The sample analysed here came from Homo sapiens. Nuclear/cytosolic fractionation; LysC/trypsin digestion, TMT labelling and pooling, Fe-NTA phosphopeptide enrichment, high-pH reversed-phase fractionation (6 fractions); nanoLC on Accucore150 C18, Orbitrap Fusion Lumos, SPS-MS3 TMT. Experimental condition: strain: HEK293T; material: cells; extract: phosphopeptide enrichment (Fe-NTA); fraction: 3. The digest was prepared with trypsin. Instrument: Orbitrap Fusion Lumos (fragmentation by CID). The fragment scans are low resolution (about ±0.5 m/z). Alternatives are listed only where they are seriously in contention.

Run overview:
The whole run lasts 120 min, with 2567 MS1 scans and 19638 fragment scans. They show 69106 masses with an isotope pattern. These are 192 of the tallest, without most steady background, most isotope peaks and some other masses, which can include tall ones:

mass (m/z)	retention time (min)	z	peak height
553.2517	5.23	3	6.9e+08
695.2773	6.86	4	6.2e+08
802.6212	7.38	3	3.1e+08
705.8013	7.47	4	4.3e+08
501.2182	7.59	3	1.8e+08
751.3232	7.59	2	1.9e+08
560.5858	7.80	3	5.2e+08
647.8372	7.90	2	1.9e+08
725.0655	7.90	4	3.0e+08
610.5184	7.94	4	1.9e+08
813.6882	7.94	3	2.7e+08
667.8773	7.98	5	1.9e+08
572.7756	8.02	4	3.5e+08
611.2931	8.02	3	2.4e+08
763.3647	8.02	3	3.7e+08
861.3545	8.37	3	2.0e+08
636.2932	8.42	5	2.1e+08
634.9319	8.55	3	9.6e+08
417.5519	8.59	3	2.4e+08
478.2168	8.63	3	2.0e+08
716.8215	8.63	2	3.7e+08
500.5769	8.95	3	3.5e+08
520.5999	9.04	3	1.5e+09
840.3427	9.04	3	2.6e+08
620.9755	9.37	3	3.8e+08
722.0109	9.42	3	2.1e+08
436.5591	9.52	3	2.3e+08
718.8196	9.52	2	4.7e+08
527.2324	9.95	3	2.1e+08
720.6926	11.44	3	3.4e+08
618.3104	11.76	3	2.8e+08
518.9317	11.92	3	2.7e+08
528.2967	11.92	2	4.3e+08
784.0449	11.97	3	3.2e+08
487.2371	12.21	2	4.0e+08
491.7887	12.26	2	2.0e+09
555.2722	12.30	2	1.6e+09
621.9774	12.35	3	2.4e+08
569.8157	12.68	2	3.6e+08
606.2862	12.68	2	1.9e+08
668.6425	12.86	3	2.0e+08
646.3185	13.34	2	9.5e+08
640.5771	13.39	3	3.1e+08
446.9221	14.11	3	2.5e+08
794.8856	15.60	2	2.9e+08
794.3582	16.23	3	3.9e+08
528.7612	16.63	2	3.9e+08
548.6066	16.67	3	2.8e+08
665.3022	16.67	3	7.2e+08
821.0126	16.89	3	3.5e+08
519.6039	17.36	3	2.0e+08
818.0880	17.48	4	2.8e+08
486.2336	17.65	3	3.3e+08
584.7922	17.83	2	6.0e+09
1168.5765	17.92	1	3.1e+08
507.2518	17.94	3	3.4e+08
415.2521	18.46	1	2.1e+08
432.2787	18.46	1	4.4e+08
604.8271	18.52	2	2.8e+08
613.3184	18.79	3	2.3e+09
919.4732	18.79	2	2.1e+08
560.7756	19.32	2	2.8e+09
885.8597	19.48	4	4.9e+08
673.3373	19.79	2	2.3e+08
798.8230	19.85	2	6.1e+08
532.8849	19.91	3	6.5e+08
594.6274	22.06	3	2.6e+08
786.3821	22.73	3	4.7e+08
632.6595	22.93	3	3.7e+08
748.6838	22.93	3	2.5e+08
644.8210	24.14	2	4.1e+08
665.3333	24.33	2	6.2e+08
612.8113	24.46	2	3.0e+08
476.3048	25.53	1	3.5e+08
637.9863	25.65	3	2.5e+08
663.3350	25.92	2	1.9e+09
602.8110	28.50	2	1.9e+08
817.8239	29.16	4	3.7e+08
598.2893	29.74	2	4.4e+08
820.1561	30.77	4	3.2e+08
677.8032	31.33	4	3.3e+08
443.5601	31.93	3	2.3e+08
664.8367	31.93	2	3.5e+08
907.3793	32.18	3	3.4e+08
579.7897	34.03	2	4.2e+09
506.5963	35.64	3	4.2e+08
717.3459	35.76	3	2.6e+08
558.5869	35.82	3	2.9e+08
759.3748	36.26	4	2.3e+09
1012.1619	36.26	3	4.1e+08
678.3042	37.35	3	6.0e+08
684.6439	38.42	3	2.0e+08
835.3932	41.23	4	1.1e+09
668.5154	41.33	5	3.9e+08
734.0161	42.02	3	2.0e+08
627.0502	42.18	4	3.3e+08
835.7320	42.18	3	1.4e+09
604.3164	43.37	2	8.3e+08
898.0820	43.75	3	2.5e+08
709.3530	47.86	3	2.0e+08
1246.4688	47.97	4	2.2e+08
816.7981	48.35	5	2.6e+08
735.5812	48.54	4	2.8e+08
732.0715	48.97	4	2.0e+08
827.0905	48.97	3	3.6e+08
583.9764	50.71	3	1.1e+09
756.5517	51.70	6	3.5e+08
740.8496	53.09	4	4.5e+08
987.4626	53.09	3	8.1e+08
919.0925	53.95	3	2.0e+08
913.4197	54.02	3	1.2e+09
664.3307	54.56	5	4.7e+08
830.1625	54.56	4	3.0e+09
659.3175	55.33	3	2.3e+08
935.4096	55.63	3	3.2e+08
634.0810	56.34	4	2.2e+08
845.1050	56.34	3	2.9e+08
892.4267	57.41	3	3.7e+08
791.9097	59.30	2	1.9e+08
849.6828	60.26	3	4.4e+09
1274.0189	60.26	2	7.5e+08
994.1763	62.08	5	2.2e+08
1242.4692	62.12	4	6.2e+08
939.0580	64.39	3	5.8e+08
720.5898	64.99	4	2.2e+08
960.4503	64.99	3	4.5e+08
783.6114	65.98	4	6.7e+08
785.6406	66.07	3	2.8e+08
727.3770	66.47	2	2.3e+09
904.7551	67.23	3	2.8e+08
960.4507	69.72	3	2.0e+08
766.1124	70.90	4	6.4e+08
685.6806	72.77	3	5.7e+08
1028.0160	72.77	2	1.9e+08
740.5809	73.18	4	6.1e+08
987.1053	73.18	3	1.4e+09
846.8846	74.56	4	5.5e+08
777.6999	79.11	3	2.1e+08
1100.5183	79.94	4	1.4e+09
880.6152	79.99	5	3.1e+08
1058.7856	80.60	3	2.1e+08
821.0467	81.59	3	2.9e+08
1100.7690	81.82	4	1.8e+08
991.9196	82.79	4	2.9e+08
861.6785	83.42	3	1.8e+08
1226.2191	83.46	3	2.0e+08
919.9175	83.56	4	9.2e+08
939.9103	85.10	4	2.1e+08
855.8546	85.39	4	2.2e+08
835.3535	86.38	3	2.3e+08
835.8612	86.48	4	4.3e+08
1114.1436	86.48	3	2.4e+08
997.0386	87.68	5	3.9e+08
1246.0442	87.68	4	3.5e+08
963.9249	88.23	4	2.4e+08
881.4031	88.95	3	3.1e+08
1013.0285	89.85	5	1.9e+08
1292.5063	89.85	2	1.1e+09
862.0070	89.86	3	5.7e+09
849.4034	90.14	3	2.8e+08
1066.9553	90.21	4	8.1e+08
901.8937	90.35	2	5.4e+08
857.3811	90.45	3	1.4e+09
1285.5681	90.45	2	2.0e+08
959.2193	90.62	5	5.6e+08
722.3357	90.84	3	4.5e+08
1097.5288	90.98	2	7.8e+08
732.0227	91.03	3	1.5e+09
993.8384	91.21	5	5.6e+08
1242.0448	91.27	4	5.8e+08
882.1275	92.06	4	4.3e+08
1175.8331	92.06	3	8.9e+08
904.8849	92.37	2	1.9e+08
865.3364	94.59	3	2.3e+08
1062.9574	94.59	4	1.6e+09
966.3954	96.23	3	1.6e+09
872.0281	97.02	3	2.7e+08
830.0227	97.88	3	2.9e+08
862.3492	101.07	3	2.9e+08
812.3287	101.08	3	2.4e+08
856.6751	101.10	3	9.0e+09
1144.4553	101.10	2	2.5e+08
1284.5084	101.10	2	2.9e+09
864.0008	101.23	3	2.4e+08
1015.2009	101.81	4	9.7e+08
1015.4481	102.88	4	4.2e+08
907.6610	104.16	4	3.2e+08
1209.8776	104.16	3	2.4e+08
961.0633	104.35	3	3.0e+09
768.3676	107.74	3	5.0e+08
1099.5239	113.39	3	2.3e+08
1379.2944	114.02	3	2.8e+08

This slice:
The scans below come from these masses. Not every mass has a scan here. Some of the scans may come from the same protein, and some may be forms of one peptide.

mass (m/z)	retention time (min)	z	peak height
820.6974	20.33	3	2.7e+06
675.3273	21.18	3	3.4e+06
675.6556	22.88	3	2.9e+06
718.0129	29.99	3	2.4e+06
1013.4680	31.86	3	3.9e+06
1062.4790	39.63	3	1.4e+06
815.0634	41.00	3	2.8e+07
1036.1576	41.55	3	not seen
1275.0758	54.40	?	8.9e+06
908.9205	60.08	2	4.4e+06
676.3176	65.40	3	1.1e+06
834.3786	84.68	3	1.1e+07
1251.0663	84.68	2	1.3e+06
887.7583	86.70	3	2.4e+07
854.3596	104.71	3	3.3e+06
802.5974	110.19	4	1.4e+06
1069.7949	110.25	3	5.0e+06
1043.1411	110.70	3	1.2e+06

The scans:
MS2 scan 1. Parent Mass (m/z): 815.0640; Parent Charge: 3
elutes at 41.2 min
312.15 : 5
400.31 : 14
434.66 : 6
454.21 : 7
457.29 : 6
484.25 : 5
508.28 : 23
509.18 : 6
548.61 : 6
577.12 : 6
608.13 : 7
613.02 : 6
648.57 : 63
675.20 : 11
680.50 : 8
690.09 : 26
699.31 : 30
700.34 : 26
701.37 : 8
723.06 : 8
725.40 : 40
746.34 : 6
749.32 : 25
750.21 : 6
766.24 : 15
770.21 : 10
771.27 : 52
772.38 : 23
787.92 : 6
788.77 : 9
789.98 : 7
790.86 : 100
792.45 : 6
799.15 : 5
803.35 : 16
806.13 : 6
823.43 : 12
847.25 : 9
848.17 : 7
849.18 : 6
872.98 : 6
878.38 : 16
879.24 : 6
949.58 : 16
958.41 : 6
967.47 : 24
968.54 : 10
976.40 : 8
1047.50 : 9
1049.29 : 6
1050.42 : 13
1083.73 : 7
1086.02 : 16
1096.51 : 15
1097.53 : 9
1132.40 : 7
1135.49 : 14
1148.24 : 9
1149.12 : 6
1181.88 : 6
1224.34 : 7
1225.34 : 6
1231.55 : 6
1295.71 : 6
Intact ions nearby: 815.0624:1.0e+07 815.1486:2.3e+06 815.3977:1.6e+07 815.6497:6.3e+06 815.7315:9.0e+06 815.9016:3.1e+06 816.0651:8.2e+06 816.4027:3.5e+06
Matched peaks:
312.15  y2
457.29  b2
508.28  y4
509.18  y4 iso1
648.57  b11++
675.20  y5
699.31  b12++
725.40  b13-H2O++
746.34  y6
749.32  y7-H3PO4
750.21  y7-H3PO4 iso1
771.27  b6
772.38  b6 iso1
787.92  y15-H3PO4++
788.77  y14++
823.43  y16-H3PO4++
847.25  y7
878.38  y8-H3PO4
879.24  y8-H3PO4 iso1
967.47  b8
976.40  y8
1047.50  y9
1050.42  y10-H3PO4
1086.02  b20-H3PO4++
1096.51  b9
1097.53  b9 iso1
1135.49  b20++
1295.71  b11
Proposed peptide: [TMT6plex]-QVAGDAPVEQATAETAS[Phospho]PVHR (99%)

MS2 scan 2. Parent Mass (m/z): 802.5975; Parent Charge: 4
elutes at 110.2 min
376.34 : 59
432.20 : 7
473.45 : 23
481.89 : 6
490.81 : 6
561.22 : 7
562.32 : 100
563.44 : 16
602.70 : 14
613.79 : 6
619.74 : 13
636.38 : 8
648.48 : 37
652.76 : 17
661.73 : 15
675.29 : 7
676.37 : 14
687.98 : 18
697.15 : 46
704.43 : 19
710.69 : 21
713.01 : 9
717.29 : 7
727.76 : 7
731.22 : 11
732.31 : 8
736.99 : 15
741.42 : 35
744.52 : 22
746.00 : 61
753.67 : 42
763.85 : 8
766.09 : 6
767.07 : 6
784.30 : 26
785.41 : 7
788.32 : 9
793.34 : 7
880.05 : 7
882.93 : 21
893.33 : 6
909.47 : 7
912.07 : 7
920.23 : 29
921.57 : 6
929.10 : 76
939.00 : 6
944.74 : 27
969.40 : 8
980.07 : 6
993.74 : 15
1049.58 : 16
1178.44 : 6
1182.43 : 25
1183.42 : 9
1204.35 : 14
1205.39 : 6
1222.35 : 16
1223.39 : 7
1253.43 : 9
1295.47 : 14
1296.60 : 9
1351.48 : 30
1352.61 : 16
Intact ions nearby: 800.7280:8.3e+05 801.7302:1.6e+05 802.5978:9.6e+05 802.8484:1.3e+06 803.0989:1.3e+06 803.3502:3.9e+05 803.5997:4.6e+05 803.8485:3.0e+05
Matched peaks:
376.34  y1
432.20  b3
562.32  y2
563.44  y2 iso1
675.29  y3
880.05  y13-H3PO4++
929.10  y13++
944.74  y14-H3PO4++
993.74  y14++
1204.35  b10-H2O
1222.35  b10
1223.39  b10 iso1
1253.43  b11-H3PO4
1351.48  b11
1352.61  b11 iso1
Proposed peptide: [Acetyl]-MEEPQS[Phospho]DPSVEPPLS[Phospho]QETFSDLWK[TMT6plex] (25%); alternatively [Acetyl]-MEEPQS[Phospho]DPSVEPPLSQETFS[Phospho]DLWK[TMT6plex] (20%); alternatively [Acetyl]-MEEPQSDPS[Phospho]VEPPLS[Phospho]QETFSDLWK[TMT6plex] (15%); alternatively [Acetyl]-MEEPQSDPS[Phospho]VEPPLSQETFS[Phospho]DLWK[TMT6plex] (15%)

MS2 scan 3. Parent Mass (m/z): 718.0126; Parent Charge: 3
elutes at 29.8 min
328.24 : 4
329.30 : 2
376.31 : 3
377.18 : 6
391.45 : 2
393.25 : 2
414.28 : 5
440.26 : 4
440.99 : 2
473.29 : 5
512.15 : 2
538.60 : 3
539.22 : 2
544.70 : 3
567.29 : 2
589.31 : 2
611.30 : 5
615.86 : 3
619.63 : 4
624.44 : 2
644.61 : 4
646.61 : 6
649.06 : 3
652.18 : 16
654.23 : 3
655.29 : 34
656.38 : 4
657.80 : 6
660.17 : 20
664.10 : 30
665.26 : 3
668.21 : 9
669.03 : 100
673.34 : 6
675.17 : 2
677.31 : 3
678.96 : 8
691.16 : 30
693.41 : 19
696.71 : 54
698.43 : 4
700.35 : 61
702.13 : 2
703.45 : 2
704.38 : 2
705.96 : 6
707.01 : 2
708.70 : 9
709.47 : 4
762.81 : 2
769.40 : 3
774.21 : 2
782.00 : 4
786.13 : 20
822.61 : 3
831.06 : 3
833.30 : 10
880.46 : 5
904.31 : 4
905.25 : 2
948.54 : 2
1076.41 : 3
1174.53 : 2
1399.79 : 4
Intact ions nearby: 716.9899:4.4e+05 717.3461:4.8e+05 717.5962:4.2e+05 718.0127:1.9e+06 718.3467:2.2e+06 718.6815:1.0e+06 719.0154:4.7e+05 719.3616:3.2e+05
Matched peaks:
328.24  b4-H3PO4++
393.25  y3
611.30  b10-H3PO4++
652.18  y12++
655.29  b4-H3PO4
656.38  b4-H3PO4 iso1
660.17  b11-H3PO4++ or b10++
700.35  y13++
708.70  b11++
774.21  b13-H3PO4++
833.30  y7
880.46  b14++
904.31  y8
Proposed peptide: [TMT6plex]-VTRS[Phospho]PPETAAPVEDM[Oxidation]AR (90%); alternatively [TMT6plex]-VT[Phospho]RSPPETAAPVEDM[Oxidation]AR (10%)

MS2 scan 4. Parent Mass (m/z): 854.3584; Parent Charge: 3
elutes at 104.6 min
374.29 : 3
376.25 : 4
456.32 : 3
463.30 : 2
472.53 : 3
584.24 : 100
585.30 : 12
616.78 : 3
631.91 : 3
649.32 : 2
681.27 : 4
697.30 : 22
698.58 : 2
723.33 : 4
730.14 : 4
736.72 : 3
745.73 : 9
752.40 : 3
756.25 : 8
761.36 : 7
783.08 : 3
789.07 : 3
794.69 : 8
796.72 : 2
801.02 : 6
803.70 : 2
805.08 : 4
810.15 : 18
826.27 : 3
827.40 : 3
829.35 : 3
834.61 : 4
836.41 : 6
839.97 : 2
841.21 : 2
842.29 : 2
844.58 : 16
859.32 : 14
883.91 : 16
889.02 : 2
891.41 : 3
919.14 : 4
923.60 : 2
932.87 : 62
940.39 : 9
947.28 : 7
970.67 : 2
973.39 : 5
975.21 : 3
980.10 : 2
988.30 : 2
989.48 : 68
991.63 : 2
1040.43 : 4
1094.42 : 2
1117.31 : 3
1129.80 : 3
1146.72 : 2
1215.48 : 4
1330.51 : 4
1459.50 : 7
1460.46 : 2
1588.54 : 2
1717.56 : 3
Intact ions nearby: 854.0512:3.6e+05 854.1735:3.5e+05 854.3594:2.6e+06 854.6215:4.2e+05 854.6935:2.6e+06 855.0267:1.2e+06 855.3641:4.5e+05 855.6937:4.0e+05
Matched peaks:
374.29  y3
456.32  b2
584.24  y5
585.30  y5 iso1
681.27  b9-H3PO4++
697.30  y6
745.73  b10-H3PO4++
794.69  b10++
810.15  b11-H3PO4++
827.40  y7-NH3
844.58  y7
859.32  b11++
883.91  b12-H3PO4++
891.41  a5
932.87  b12++
940.39  b13-H3PO4++
973.39  y8
988.30  b6-H3PO4
989.48  b13++
1094.42  b15++
1117.31  b7-H3PO4
1215.48  b7
1330.51  b8
1459.50  b9
1460.46  b9 iso1
1588.54  b10
1717.56  b11
Proposed peptide: [TMT6plex]-LLS[Phospho]S[Phospho]ES[Phospho]EDEEEFIPLAQR (95%)

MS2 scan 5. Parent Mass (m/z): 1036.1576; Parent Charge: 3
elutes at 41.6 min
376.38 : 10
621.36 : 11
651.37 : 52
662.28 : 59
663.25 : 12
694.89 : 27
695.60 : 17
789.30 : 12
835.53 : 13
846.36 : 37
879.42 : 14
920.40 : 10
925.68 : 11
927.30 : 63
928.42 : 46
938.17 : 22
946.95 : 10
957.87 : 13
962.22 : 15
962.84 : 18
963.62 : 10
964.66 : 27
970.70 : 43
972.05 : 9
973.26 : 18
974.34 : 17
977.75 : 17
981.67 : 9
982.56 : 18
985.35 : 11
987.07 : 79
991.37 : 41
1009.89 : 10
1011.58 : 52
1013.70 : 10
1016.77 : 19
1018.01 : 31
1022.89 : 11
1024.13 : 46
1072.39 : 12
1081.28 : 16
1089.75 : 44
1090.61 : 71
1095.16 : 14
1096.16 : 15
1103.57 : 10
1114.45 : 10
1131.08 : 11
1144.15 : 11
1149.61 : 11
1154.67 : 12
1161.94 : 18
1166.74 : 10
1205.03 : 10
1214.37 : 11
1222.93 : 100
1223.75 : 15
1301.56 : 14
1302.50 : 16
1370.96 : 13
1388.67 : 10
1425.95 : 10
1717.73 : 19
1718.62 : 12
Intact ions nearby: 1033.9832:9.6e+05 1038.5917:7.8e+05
Matched peaks:
376.38  y1
621.36  y4
651.37  y11++
662.28  b4
663.25  b4 iso1
694.89  y12++
789.30  y6
846.36  y7
879.42  y16++
927.30  b7
928.42  b7 iso1
962.84  y17++
1089.75  y20++
1103.57  y9
1222.93  y23++ or b24-H3PO4++
1301.56  y11
1388.67  y12
1717.73  b15
1718.62  b15 iso1
Proposed peptide: [TMT6plex]-ESSEPPAPASS[Phospho]PEAASPTEQGPAGTSK[TMT6plex] at M+1 (80%); alternatively [TMT6plex]-ESSEPPAPAS[Phospho]SPEAASPTEQGPAGTSK[TMT6plex] at M+1 (15%)

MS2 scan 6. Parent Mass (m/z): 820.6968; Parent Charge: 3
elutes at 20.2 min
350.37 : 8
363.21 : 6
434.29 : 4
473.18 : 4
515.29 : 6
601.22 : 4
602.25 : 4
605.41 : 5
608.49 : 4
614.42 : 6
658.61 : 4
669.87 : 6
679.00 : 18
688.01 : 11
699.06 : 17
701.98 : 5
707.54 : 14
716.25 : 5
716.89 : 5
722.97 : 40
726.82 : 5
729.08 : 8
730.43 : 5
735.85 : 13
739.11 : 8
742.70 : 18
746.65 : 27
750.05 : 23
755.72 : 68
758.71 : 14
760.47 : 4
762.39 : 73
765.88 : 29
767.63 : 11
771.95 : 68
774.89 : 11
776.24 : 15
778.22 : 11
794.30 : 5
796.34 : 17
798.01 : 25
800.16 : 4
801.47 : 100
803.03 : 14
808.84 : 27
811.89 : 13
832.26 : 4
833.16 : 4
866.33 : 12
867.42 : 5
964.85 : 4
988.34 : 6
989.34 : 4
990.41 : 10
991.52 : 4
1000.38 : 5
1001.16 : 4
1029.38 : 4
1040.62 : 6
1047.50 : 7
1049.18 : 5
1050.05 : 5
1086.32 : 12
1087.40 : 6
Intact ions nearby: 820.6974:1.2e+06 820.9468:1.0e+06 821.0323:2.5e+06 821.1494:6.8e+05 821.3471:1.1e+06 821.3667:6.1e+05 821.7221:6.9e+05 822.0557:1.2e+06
Matched peaks:
473.18  b3
601.22  b5
602.25  y6
688.01  b6
699.06  y7
716.25  b15++
735.85  y14++
765.88  y16-H3PO4++
774.89  b7
794.30  y17-H3PO4++
798.01  b16++
866.33  y8
867.42  y8 iso1
964.85  b20-H3PO4++
988.34  y10-H3PO4
989.34  y10-H3PO4 iso1
990.41  b10
991.52  b10 iso1
1000.38  b21-H3PO4++
1049.18  b21++
1086.32  y10
Proposed peptide: [TMT6plex]-GADAGSSGGTGPTEGYS[Phospho]PPAASTR (99%)

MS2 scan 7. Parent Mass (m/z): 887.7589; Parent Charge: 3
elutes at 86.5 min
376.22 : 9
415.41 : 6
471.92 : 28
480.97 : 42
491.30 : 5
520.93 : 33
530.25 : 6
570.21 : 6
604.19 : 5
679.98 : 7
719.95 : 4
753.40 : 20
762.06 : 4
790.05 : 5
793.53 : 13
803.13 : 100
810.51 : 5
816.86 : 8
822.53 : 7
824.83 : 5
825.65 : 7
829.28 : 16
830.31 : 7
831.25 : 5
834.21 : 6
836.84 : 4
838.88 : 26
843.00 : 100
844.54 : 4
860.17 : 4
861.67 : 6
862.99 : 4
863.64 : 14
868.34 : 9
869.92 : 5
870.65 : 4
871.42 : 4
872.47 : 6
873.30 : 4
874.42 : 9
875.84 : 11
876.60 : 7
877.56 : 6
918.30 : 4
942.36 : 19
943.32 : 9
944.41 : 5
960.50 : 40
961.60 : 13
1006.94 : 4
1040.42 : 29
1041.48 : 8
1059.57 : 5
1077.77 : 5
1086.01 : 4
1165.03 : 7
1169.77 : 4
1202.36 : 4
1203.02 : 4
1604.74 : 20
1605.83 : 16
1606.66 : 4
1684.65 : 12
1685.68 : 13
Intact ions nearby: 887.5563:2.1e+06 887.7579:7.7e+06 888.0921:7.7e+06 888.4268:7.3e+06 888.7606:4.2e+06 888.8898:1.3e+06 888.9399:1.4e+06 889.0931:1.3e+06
Matched peaks: no ion series assigned
Proposed peptide: no confident match

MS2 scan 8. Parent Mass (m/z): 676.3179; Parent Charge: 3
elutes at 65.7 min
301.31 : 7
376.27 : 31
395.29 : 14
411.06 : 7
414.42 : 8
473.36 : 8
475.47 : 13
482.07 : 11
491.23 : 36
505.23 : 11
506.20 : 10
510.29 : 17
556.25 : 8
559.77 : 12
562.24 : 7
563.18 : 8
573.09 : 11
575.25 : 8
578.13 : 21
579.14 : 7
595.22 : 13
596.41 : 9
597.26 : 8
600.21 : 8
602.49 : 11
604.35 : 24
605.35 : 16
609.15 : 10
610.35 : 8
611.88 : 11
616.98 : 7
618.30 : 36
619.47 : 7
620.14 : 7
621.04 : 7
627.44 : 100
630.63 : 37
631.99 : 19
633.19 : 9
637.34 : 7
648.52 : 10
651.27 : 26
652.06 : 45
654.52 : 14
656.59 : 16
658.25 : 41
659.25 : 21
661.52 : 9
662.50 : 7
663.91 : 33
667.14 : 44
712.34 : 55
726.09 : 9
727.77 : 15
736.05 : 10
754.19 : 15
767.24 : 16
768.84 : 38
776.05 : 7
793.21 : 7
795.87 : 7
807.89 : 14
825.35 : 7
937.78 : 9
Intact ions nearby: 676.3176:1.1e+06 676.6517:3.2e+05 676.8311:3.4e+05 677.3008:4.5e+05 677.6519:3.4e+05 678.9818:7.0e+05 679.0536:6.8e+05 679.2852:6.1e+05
Matched peaks:
376.27  y1
473.36  y2-H2O
491.23  y2
505.23  b3
559.77  b8++
578.13  y8++
595.22  b9++
604.35  y3
630.63  b10++
648.52  y10-H3PO4++
712.34  b11++
767.24  y4
768.84  b12++
Proposed peptide: [TMT6plex]-TSSEAS[Phospho]MDAAYLDK[TMT6plex] (60%); alternatively [TMT6plex]-TSS[Phospho]EASMDAAYLDK[TMT6plex] (10%); alternatively [TMT6plex]-TS[Phospho]SEASMDAAYLDK[TMT6plex] (10%); alternatively [TMT6plex]-T[Phospho]SSEASMDAAYLDK[TMT6plex] (5%)

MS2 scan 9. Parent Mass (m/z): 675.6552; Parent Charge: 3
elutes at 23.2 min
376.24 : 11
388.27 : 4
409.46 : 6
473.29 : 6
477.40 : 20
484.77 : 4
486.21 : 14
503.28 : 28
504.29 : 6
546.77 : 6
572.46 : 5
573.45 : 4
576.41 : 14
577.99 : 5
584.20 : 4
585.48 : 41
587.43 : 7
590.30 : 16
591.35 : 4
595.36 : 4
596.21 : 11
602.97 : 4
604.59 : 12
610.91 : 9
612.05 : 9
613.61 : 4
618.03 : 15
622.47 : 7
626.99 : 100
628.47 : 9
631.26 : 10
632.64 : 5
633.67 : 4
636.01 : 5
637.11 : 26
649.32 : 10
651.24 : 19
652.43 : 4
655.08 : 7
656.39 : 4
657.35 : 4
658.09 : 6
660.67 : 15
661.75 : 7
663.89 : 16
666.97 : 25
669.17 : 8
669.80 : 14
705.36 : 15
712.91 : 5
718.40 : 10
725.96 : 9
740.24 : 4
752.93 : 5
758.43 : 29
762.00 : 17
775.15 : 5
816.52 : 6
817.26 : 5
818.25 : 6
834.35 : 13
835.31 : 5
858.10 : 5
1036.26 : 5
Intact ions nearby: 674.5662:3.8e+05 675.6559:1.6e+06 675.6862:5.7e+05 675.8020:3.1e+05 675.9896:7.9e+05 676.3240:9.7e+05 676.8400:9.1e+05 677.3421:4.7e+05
Matched peaks:
376.24  y1
388.27  b2
477.40  y2
486.21  b3-NH3 or y6++
503.28  b3
504.29  b3 iso1
590.30  y3
591.35  y3 iso1
596.21  b9++
626.99  y9-H3PO4++
660.67  b10++
666.97  y9-H2O++
669.17  b11-H3PO4++
705.36  y4
712.91  y11-H3PO4++
718.40  b11++
725.96  b12-H3PO4++
762.00  y11++
834.35  y5
835.31  y5 iso1
Proposed peptide: [TMT6plex]-ASN[Deamidated]GDTPT[Phospho]HEDLTK[TMT6plex] (90%)

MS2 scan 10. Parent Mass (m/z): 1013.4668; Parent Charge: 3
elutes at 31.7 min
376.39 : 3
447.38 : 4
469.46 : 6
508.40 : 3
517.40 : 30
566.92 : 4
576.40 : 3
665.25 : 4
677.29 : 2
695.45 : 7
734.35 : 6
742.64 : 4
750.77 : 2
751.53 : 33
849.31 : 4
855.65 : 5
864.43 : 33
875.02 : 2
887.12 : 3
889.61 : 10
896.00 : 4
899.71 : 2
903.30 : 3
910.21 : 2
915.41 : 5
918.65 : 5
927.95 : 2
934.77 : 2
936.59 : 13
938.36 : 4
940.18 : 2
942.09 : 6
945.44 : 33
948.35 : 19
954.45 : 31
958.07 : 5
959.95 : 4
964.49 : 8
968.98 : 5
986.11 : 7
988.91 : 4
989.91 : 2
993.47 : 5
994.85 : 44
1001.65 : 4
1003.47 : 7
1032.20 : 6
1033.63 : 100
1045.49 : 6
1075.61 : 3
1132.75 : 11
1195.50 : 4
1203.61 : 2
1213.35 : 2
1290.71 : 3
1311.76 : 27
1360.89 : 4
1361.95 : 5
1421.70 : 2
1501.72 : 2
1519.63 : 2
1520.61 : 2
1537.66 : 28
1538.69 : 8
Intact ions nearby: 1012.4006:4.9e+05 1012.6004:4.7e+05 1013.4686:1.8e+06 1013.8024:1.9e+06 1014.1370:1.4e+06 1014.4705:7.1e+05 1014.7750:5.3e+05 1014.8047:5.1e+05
Matched peaks:
376.39  y1
447.38  y2
517.40  y8++
566.92  y9++
576.40  y3
751.53  y13++
864.43  y15++
875.02  b14++
889.61  b6
936.59  y7
948.35  y17++ or a7
994.85  b17-H2O++
1032.20  y18++
1033.63  y8
1045.49  b8-H3PO4
1075.61  y19++
1203.61  y10
1290.71  y11
1311.76  b10
1501.72  y13
1537.66  b12
1538.69  b12 iso1
Proposed peptide: [TMT6plex]-QENSSNSS[Phospho]PAPEPNSAVPSDGTEAK[TMT6plex] (75%); alternatively [TMT6plex]-QENSSNS[Phospho]SPAPEPNSAVPSDGTEAK[TMT6plex] (15%); alternatively [TMT6plex]-QENS[Phospho]SNSSPAPEPNSAVPSDGTEAK[TMT6plex] (5%); alternatively [TMT6plex]-QENSS[Phospho]NSSPAPEPNSAVPSDGTEAK[TMT6plex] (5%)

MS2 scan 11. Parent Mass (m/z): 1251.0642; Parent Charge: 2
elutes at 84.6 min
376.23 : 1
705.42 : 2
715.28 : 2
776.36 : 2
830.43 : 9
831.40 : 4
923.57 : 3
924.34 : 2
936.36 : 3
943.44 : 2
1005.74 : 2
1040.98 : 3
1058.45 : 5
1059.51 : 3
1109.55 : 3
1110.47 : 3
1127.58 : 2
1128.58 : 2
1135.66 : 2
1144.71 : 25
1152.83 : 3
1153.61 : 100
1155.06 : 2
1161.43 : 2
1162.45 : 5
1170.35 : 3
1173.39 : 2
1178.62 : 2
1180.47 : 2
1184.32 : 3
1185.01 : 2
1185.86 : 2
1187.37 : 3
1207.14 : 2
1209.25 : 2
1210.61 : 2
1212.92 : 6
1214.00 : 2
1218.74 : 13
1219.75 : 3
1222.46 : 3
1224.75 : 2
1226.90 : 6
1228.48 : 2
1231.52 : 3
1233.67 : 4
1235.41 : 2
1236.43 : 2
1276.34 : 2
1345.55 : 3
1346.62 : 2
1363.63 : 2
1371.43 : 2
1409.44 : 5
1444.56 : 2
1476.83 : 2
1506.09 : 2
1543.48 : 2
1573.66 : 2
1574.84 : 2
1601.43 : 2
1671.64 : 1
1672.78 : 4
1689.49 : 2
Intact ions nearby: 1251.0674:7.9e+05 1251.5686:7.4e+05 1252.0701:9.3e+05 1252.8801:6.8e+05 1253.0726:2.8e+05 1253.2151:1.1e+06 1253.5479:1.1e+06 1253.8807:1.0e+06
Matched peaks:
705.42  y4
715.28  b6
830.43  b7
831.40  b7 iso1
923.57  y6
1058.45  b9
1059.51  b9 iso1
1109.55  y8
1127.58  b10-H3PO4
1128.58  b10-H3PO4 iso1
1178.62  y9-H3PO4
1345.55  y10-H3PO4
1346.62  y10-H3PO4 iso1
1573.66  y12-H3PO4
Proposed peptide: [TMT6plex]-ANSGGVDLDS[Phospho]S[Phospho]GEFASIEK[TMT6plex] (90%)

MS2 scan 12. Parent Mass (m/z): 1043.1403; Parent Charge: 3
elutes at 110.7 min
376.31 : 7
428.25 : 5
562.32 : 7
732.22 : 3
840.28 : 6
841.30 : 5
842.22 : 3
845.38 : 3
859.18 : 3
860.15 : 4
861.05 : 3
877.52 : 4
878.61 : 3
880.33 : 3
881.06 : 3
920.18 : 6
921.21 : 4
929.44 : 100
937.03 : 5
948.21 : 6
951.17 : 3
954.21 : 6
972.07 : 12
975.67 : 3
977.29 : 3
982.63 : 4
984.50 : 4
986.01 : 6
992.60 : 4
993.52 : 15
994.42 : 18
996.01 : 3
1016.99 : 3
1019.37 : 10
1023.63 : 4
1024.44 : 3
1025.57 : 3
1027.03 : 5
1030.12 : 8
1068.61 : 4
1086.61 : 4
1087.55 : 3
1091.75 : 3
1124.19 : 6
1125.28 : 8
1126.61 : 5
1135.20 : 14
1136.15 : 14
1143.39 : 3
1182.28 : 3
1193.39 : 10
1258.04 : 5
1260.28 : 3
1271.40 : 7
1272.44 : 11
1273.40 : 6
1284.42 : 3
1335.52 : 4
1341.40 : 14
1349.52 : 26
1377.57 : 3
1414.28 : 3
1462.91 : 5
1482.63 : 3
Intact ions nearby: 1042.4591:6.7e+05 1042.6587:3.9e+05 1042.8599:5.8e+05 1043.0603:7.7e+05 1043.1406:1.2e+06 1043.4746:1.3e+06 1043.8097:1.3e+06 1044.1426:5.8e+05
Matched peaks:
376.31  y1
562.32  y2
859.18  b7
877.52  y5
878.61  y5 iso1
929.44  y13++
993.52  y14++
994.42  y15-H3PO4++
1125.28  b10-NH3 or y7
1135.20  y17++
1271.40  b11
Proposed peptide: [Acetyl]-MEEPQSDPSVEPPLS[Phospho]QETFSDLWK[TMT6plex] (65%); alternatively [Acetyl]-MEEPQSDPSVEPPLSQET[Phospho]FSDLWK[TMT6plex] (30%)

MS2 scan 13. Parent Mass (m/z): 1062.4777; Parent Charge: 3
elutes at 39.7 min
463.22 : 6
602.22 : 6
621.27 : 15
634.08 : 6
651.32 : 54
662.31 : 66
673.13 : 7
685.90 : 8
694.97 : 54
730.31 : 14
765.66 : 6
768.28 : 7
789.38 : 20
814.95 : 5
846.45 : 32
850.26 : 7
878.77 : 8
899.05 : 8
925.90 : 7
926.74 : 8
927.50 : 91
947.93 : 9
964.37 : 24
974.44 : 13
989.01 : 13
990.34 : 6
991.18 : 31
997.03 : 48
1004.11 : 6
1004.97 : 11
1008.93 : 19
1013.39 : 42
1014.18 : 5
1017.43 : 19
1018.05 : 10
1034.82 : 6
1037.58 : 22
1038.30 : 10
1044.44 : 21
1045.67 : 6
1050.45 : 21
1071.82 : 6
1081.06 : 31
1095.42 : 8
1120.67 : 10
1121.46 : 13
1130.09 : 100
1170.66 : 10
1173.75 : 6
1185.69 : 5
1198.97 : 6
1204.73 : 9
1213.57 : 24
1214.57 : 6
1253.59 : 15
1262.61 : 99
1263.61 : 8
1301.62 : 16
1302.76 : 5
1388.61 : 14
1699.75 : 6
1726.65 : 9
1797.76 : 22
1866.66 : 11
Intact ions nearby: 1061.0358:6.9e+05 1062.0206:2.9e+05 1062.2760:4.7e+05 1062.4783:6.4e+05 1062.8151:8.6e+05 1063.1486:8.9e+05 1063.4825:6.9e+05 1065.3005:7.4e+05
Matched peaks:
463.22  y2
621.27  y4
651.32  y11++
662.31  b4
694.97  y12++
730.31  y13++
789.38  y6
814.95  b14-H3PO4++
846.45  y7
850.26  b15-H3PO4++
878.77  y16++
927.50  b7
974.44  y8
991.18  b17++
997.03  y18-H3PO4++
1081.06  y20-H3PO4++ or y19++
1095.42  b9
1130.09  y20++
1170.66  b20++
1204.73  y10
1213.57  y23-H3PO4++
1253.59  y23-H2O++
1262.61  y23++ or b10
1301.62  y11
1302.76  y11 iso1
1388.61  y12
1699.75  b15-H3PO4
1726.65  b14
1797.76  b15
1866.66  b16-H2O
Proposed peptide: [TMT6plex]-ESSEPPAPAS[Phospho]S[Phospho]PEAASPTEQGPAGTSK[TMT6plex] (98%)

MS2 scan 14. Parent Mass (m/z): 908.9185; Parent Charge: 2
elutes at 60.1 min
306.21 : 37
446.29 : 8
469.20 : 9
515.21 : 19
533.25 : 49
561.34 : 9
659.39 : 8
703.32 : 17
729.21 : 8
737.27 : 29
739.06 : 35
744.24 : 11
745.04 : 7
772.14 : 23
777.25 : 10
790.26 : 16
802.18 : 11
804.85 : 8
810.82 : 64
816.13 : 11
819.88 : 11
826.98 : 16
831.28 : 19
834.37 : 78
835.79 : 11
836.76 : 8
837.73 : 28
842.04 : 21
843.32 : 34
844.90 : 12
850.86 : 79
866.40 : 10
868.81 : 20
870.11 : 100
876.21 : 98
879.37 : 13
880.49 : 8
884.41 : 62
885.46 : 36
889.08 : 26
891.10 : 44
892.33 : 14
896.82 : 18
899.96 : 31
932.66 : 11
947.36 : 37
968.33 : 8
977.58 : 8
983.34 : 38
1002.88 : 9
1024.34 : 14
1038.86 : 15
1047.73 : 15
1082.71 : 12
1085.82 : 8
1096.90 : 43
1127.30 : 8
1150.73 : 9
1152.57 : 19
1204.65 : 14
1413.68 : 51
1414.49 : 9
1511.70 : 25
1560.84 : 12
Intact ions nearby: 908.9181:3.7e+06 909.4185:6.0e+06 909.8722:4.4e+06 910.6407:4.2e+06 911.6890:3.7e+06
Matched peaks:
306.21  y2
446.29  b2
515.21  b3-H3PO4
659.39  b5-H3PO4
729.21  a5
737.27  y6
834.37  y7
870.11  b6
899.96  prec-H2O++
947.36  y8
983.34  b7
1204.65  y11
1413.68  b12-H3PO4
1414.49  b12-H3PO4 iso1
1511.70  b12
Proposed peptide: [TMT6plex]-SES[Phospho]SGILPNTTDMR (85%); alternatively [TMT6plex]-SESS[Phospho]GILPNTTDMR (10%)

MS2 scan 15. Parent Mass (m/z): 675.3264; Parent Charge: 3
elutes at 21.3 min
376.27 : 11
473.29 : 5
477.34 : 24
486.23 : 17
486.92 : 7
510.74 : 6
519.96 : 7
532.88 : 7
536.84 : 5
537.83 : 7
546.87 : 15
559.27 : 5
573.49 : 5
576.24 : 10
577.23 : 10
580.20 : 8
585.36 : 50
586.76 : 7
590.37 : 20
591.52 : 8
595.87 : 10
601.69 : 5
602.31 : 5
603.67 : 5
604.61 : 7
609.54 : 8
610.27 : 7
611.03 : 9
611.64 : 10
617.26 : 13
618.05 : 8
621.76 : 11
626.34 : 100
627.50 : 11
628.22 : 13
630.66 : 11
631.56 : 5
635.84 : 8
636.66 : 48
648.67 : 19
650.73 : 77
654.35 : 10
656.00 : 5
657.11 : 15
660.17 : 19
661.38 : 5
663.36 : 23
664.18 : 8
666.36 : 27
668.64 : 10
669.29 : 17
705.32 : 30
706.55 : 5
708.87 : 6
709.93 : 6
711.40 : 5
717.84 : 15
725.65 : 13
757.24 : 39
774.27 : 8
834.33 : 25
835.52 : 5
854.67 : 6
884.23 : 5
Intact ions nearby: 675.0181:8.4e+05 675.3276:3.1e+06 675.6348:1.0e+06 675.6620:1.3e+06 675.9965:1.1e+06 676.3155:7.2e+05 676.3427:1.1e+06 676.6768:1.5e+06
Against scan 9, this peptide measures about 0.99 Da lighter. Shared peaks include that scan's b9++, y1, y2, y3, y4 and y5.
Matched peaks:
376.27  y1
477.34  y2
536.84  y7++
546.87  b9-H3PO4++
559.27  b4
585.36  y8++
590.37  y3
591.52  y3 iso1
595.87  b9++
660.17  b10++
705.32  y4
717.84  b11++
725.65  b12-H3PO4++
757.24  b6-H3PO4
774.27  b12++
834.33  y5
835.52  y5 iso1
Proposed peptide: [TMT6plex]-ASNGDT[Phospho]PTHEDLTK[TMT6plex] (60%); alternatively [TMT6plex]-AS[Phospho]NGDTPTHEDLTK[TMT6plex] (40%)

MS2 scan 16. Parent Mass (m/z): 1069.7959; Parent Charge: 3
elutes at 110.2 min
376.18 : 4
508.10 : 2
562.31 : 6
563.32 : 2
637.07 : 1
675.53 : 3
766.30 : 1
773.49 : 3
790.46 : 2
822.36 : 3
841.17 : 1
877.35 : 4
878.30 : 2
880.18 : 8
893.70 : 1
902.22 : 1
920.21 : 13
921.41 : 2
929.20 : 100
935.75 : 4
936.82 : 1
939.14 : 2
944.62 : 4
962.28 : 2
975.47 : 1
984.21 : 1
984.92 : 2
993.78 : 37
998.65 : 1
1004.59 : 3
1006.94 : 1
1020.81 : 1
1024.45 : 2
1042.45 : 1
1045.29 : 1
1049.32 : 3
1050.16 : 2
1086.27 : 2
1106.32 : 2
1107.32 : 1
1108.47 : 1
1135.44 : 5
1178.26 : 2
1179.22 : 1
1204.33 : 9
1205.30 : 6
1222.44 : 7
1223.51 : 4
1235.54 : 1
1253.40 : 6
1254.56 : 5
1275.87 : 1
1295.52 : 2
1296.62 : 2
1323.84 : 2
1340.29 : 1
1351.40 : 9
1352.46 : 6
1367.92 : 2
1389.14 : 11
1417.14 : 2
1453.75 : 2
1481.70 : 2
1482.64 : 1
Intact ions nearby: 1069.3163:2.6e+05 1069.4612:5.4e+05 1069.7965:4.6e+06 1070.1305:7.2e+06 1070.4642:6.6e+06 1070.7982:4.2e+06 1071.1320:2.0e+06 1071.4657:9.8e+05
Matched peaks:
376.18  y1
562.31  y2
563.32  y2 iso1
790.46  y4
877.35  y5
878.30  y5 iso1
880.18  y13-H3PO4++ or y12++
920.21  y13-H2O++ or y13-NH3++
929.20  y13++
939.14  b7
944.62  y14-H3PO4++
993.78  y14++
1135.44  y17++
1204.33  b10-H2O
1222.44  b10
1223.51  b10 iso1
1253.40  b11-H3PO4
1351.40  b11
1352.46  b11 iso1
Proposed peptide: [Acetyl]-MEEPQS[Phospho]DPSVEPPLS[Phospho]QETFSDLWK[TMT6plex] (85%); alternatively [Acetyl]-MEEPQS[Phospho]DPSVEPPLSQET[Phospho]FSDLWK[TMT6plex] (10%)

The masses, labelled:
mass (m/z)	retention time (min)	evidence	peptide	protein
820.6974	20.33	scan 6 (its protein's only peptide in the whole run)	[TMT6plex]-GADAGSSGGTGPTEGYS[Phospho]PPAASTR	VCF1 (rests on one peptide)
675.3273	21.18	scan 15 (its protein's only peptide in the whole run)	[TMT6plex]-ASNGDT[Phospho]PTHEDLTK[TMT6plex] (site uncertain)	EPB41 (rests on one peptide)
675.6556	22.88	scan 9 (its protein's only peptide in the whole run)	[TMT6plex]-ASN[Deamidated]GDTPT[Phospho]HEDLTK[TMT6plex]	EPB41 (rests on one peptide)
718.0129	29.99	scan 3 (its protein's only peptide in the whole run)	[TMT6plex]-VTRS[Phospho]PPETAAPVEDM[Oxidation]AR (site uncertain)	SH3BP1 (or a close relative) (rests on one peptide)
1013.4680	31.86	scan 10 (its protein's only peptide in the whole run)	[TMT6plex]-QENSSNSS[Phospho]PAPEPNSAVPSDGTEAK[TMT6plex] (site uncertain)	BCL7A (rests on one peptide)
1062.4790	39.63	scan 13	[TMT6plex]-ESSEPPAPAS[Phospho]S[Phospho]PEAASPTEQGPAGTSK[TMT6plex]	RREB1
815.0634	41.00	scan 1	[TMT6plex]-QVAGDAPVEQATAETAS[Phospho]PVHR	RREB1
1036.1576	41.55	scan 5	[TMT6plex]-ESSEPPAPASS[Phospho]PEAASPTEQGPAGTSK[TMT6plex] at M+1 (site uncertain)	RREB1
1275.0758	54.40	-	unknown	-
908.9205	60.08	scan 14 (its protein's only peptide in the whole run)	[TMT6plex]-SES[Phospho]SGILPNTTDMR (site uncertain)	AKAP1 (rests on one peptide)
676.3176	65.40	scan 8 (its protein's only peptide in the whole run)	[TMT6plex]-TSSEAS[Phospho]MDAAYLDK[TMT6plex] (site uncertain)	OBI1 (rests on one peptide)
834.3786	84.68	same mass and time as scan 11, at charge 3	[TMT6plex]-ANSGGVDLDS[Phospho]S[Phospho]GEFASIEK[TMT6plex]	RREB1
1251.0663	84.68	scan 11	[TMT6plex]-ANSGGVDLDS[Phospho]S[Phospho]GEFASIEK[TMT6plex]	RREB1
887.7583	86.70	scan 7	unknown	-
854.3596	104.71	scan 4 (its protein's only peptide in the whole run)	[TMT6plex]-LLS[Phospho]S[Phospho]ES[Phospho]EDEEEFIPLAQR	EME1 (rests on one peptide)
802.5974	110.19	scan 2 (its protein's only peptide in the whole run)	[Acetyl]-MEEPQS[Phospho]DPSVEPPLS[Phospho]QETFSDLWK[TMT6plex] (only a guess)	TP53, if the peptide is right (rests on one peptide)
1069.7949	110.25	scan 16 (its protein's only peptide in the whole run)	[Acetyl]-MEEPQS[Phospho]DPSVEPPLS[Phospho]QETFSDLWK[TMT6plex] (site uncertain)	TP53 (rests on one peptide)
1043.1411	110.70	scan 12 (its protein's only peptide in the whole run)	[Acetyl]-MEEPQSDPSVEPPLS[Phospho]QETFSDLWK[TMT6plex] (site uncertain)	TP53 (rests on one peptide)

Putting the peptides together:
- Scans 1, 5, 11 and 13: 3 peptides of Ras-responsive element-binding protein 1 (RREB1, Q92766). These scans cover residues 1125-1151, 1165-1183 and 1304-1324 of its 1687 residues.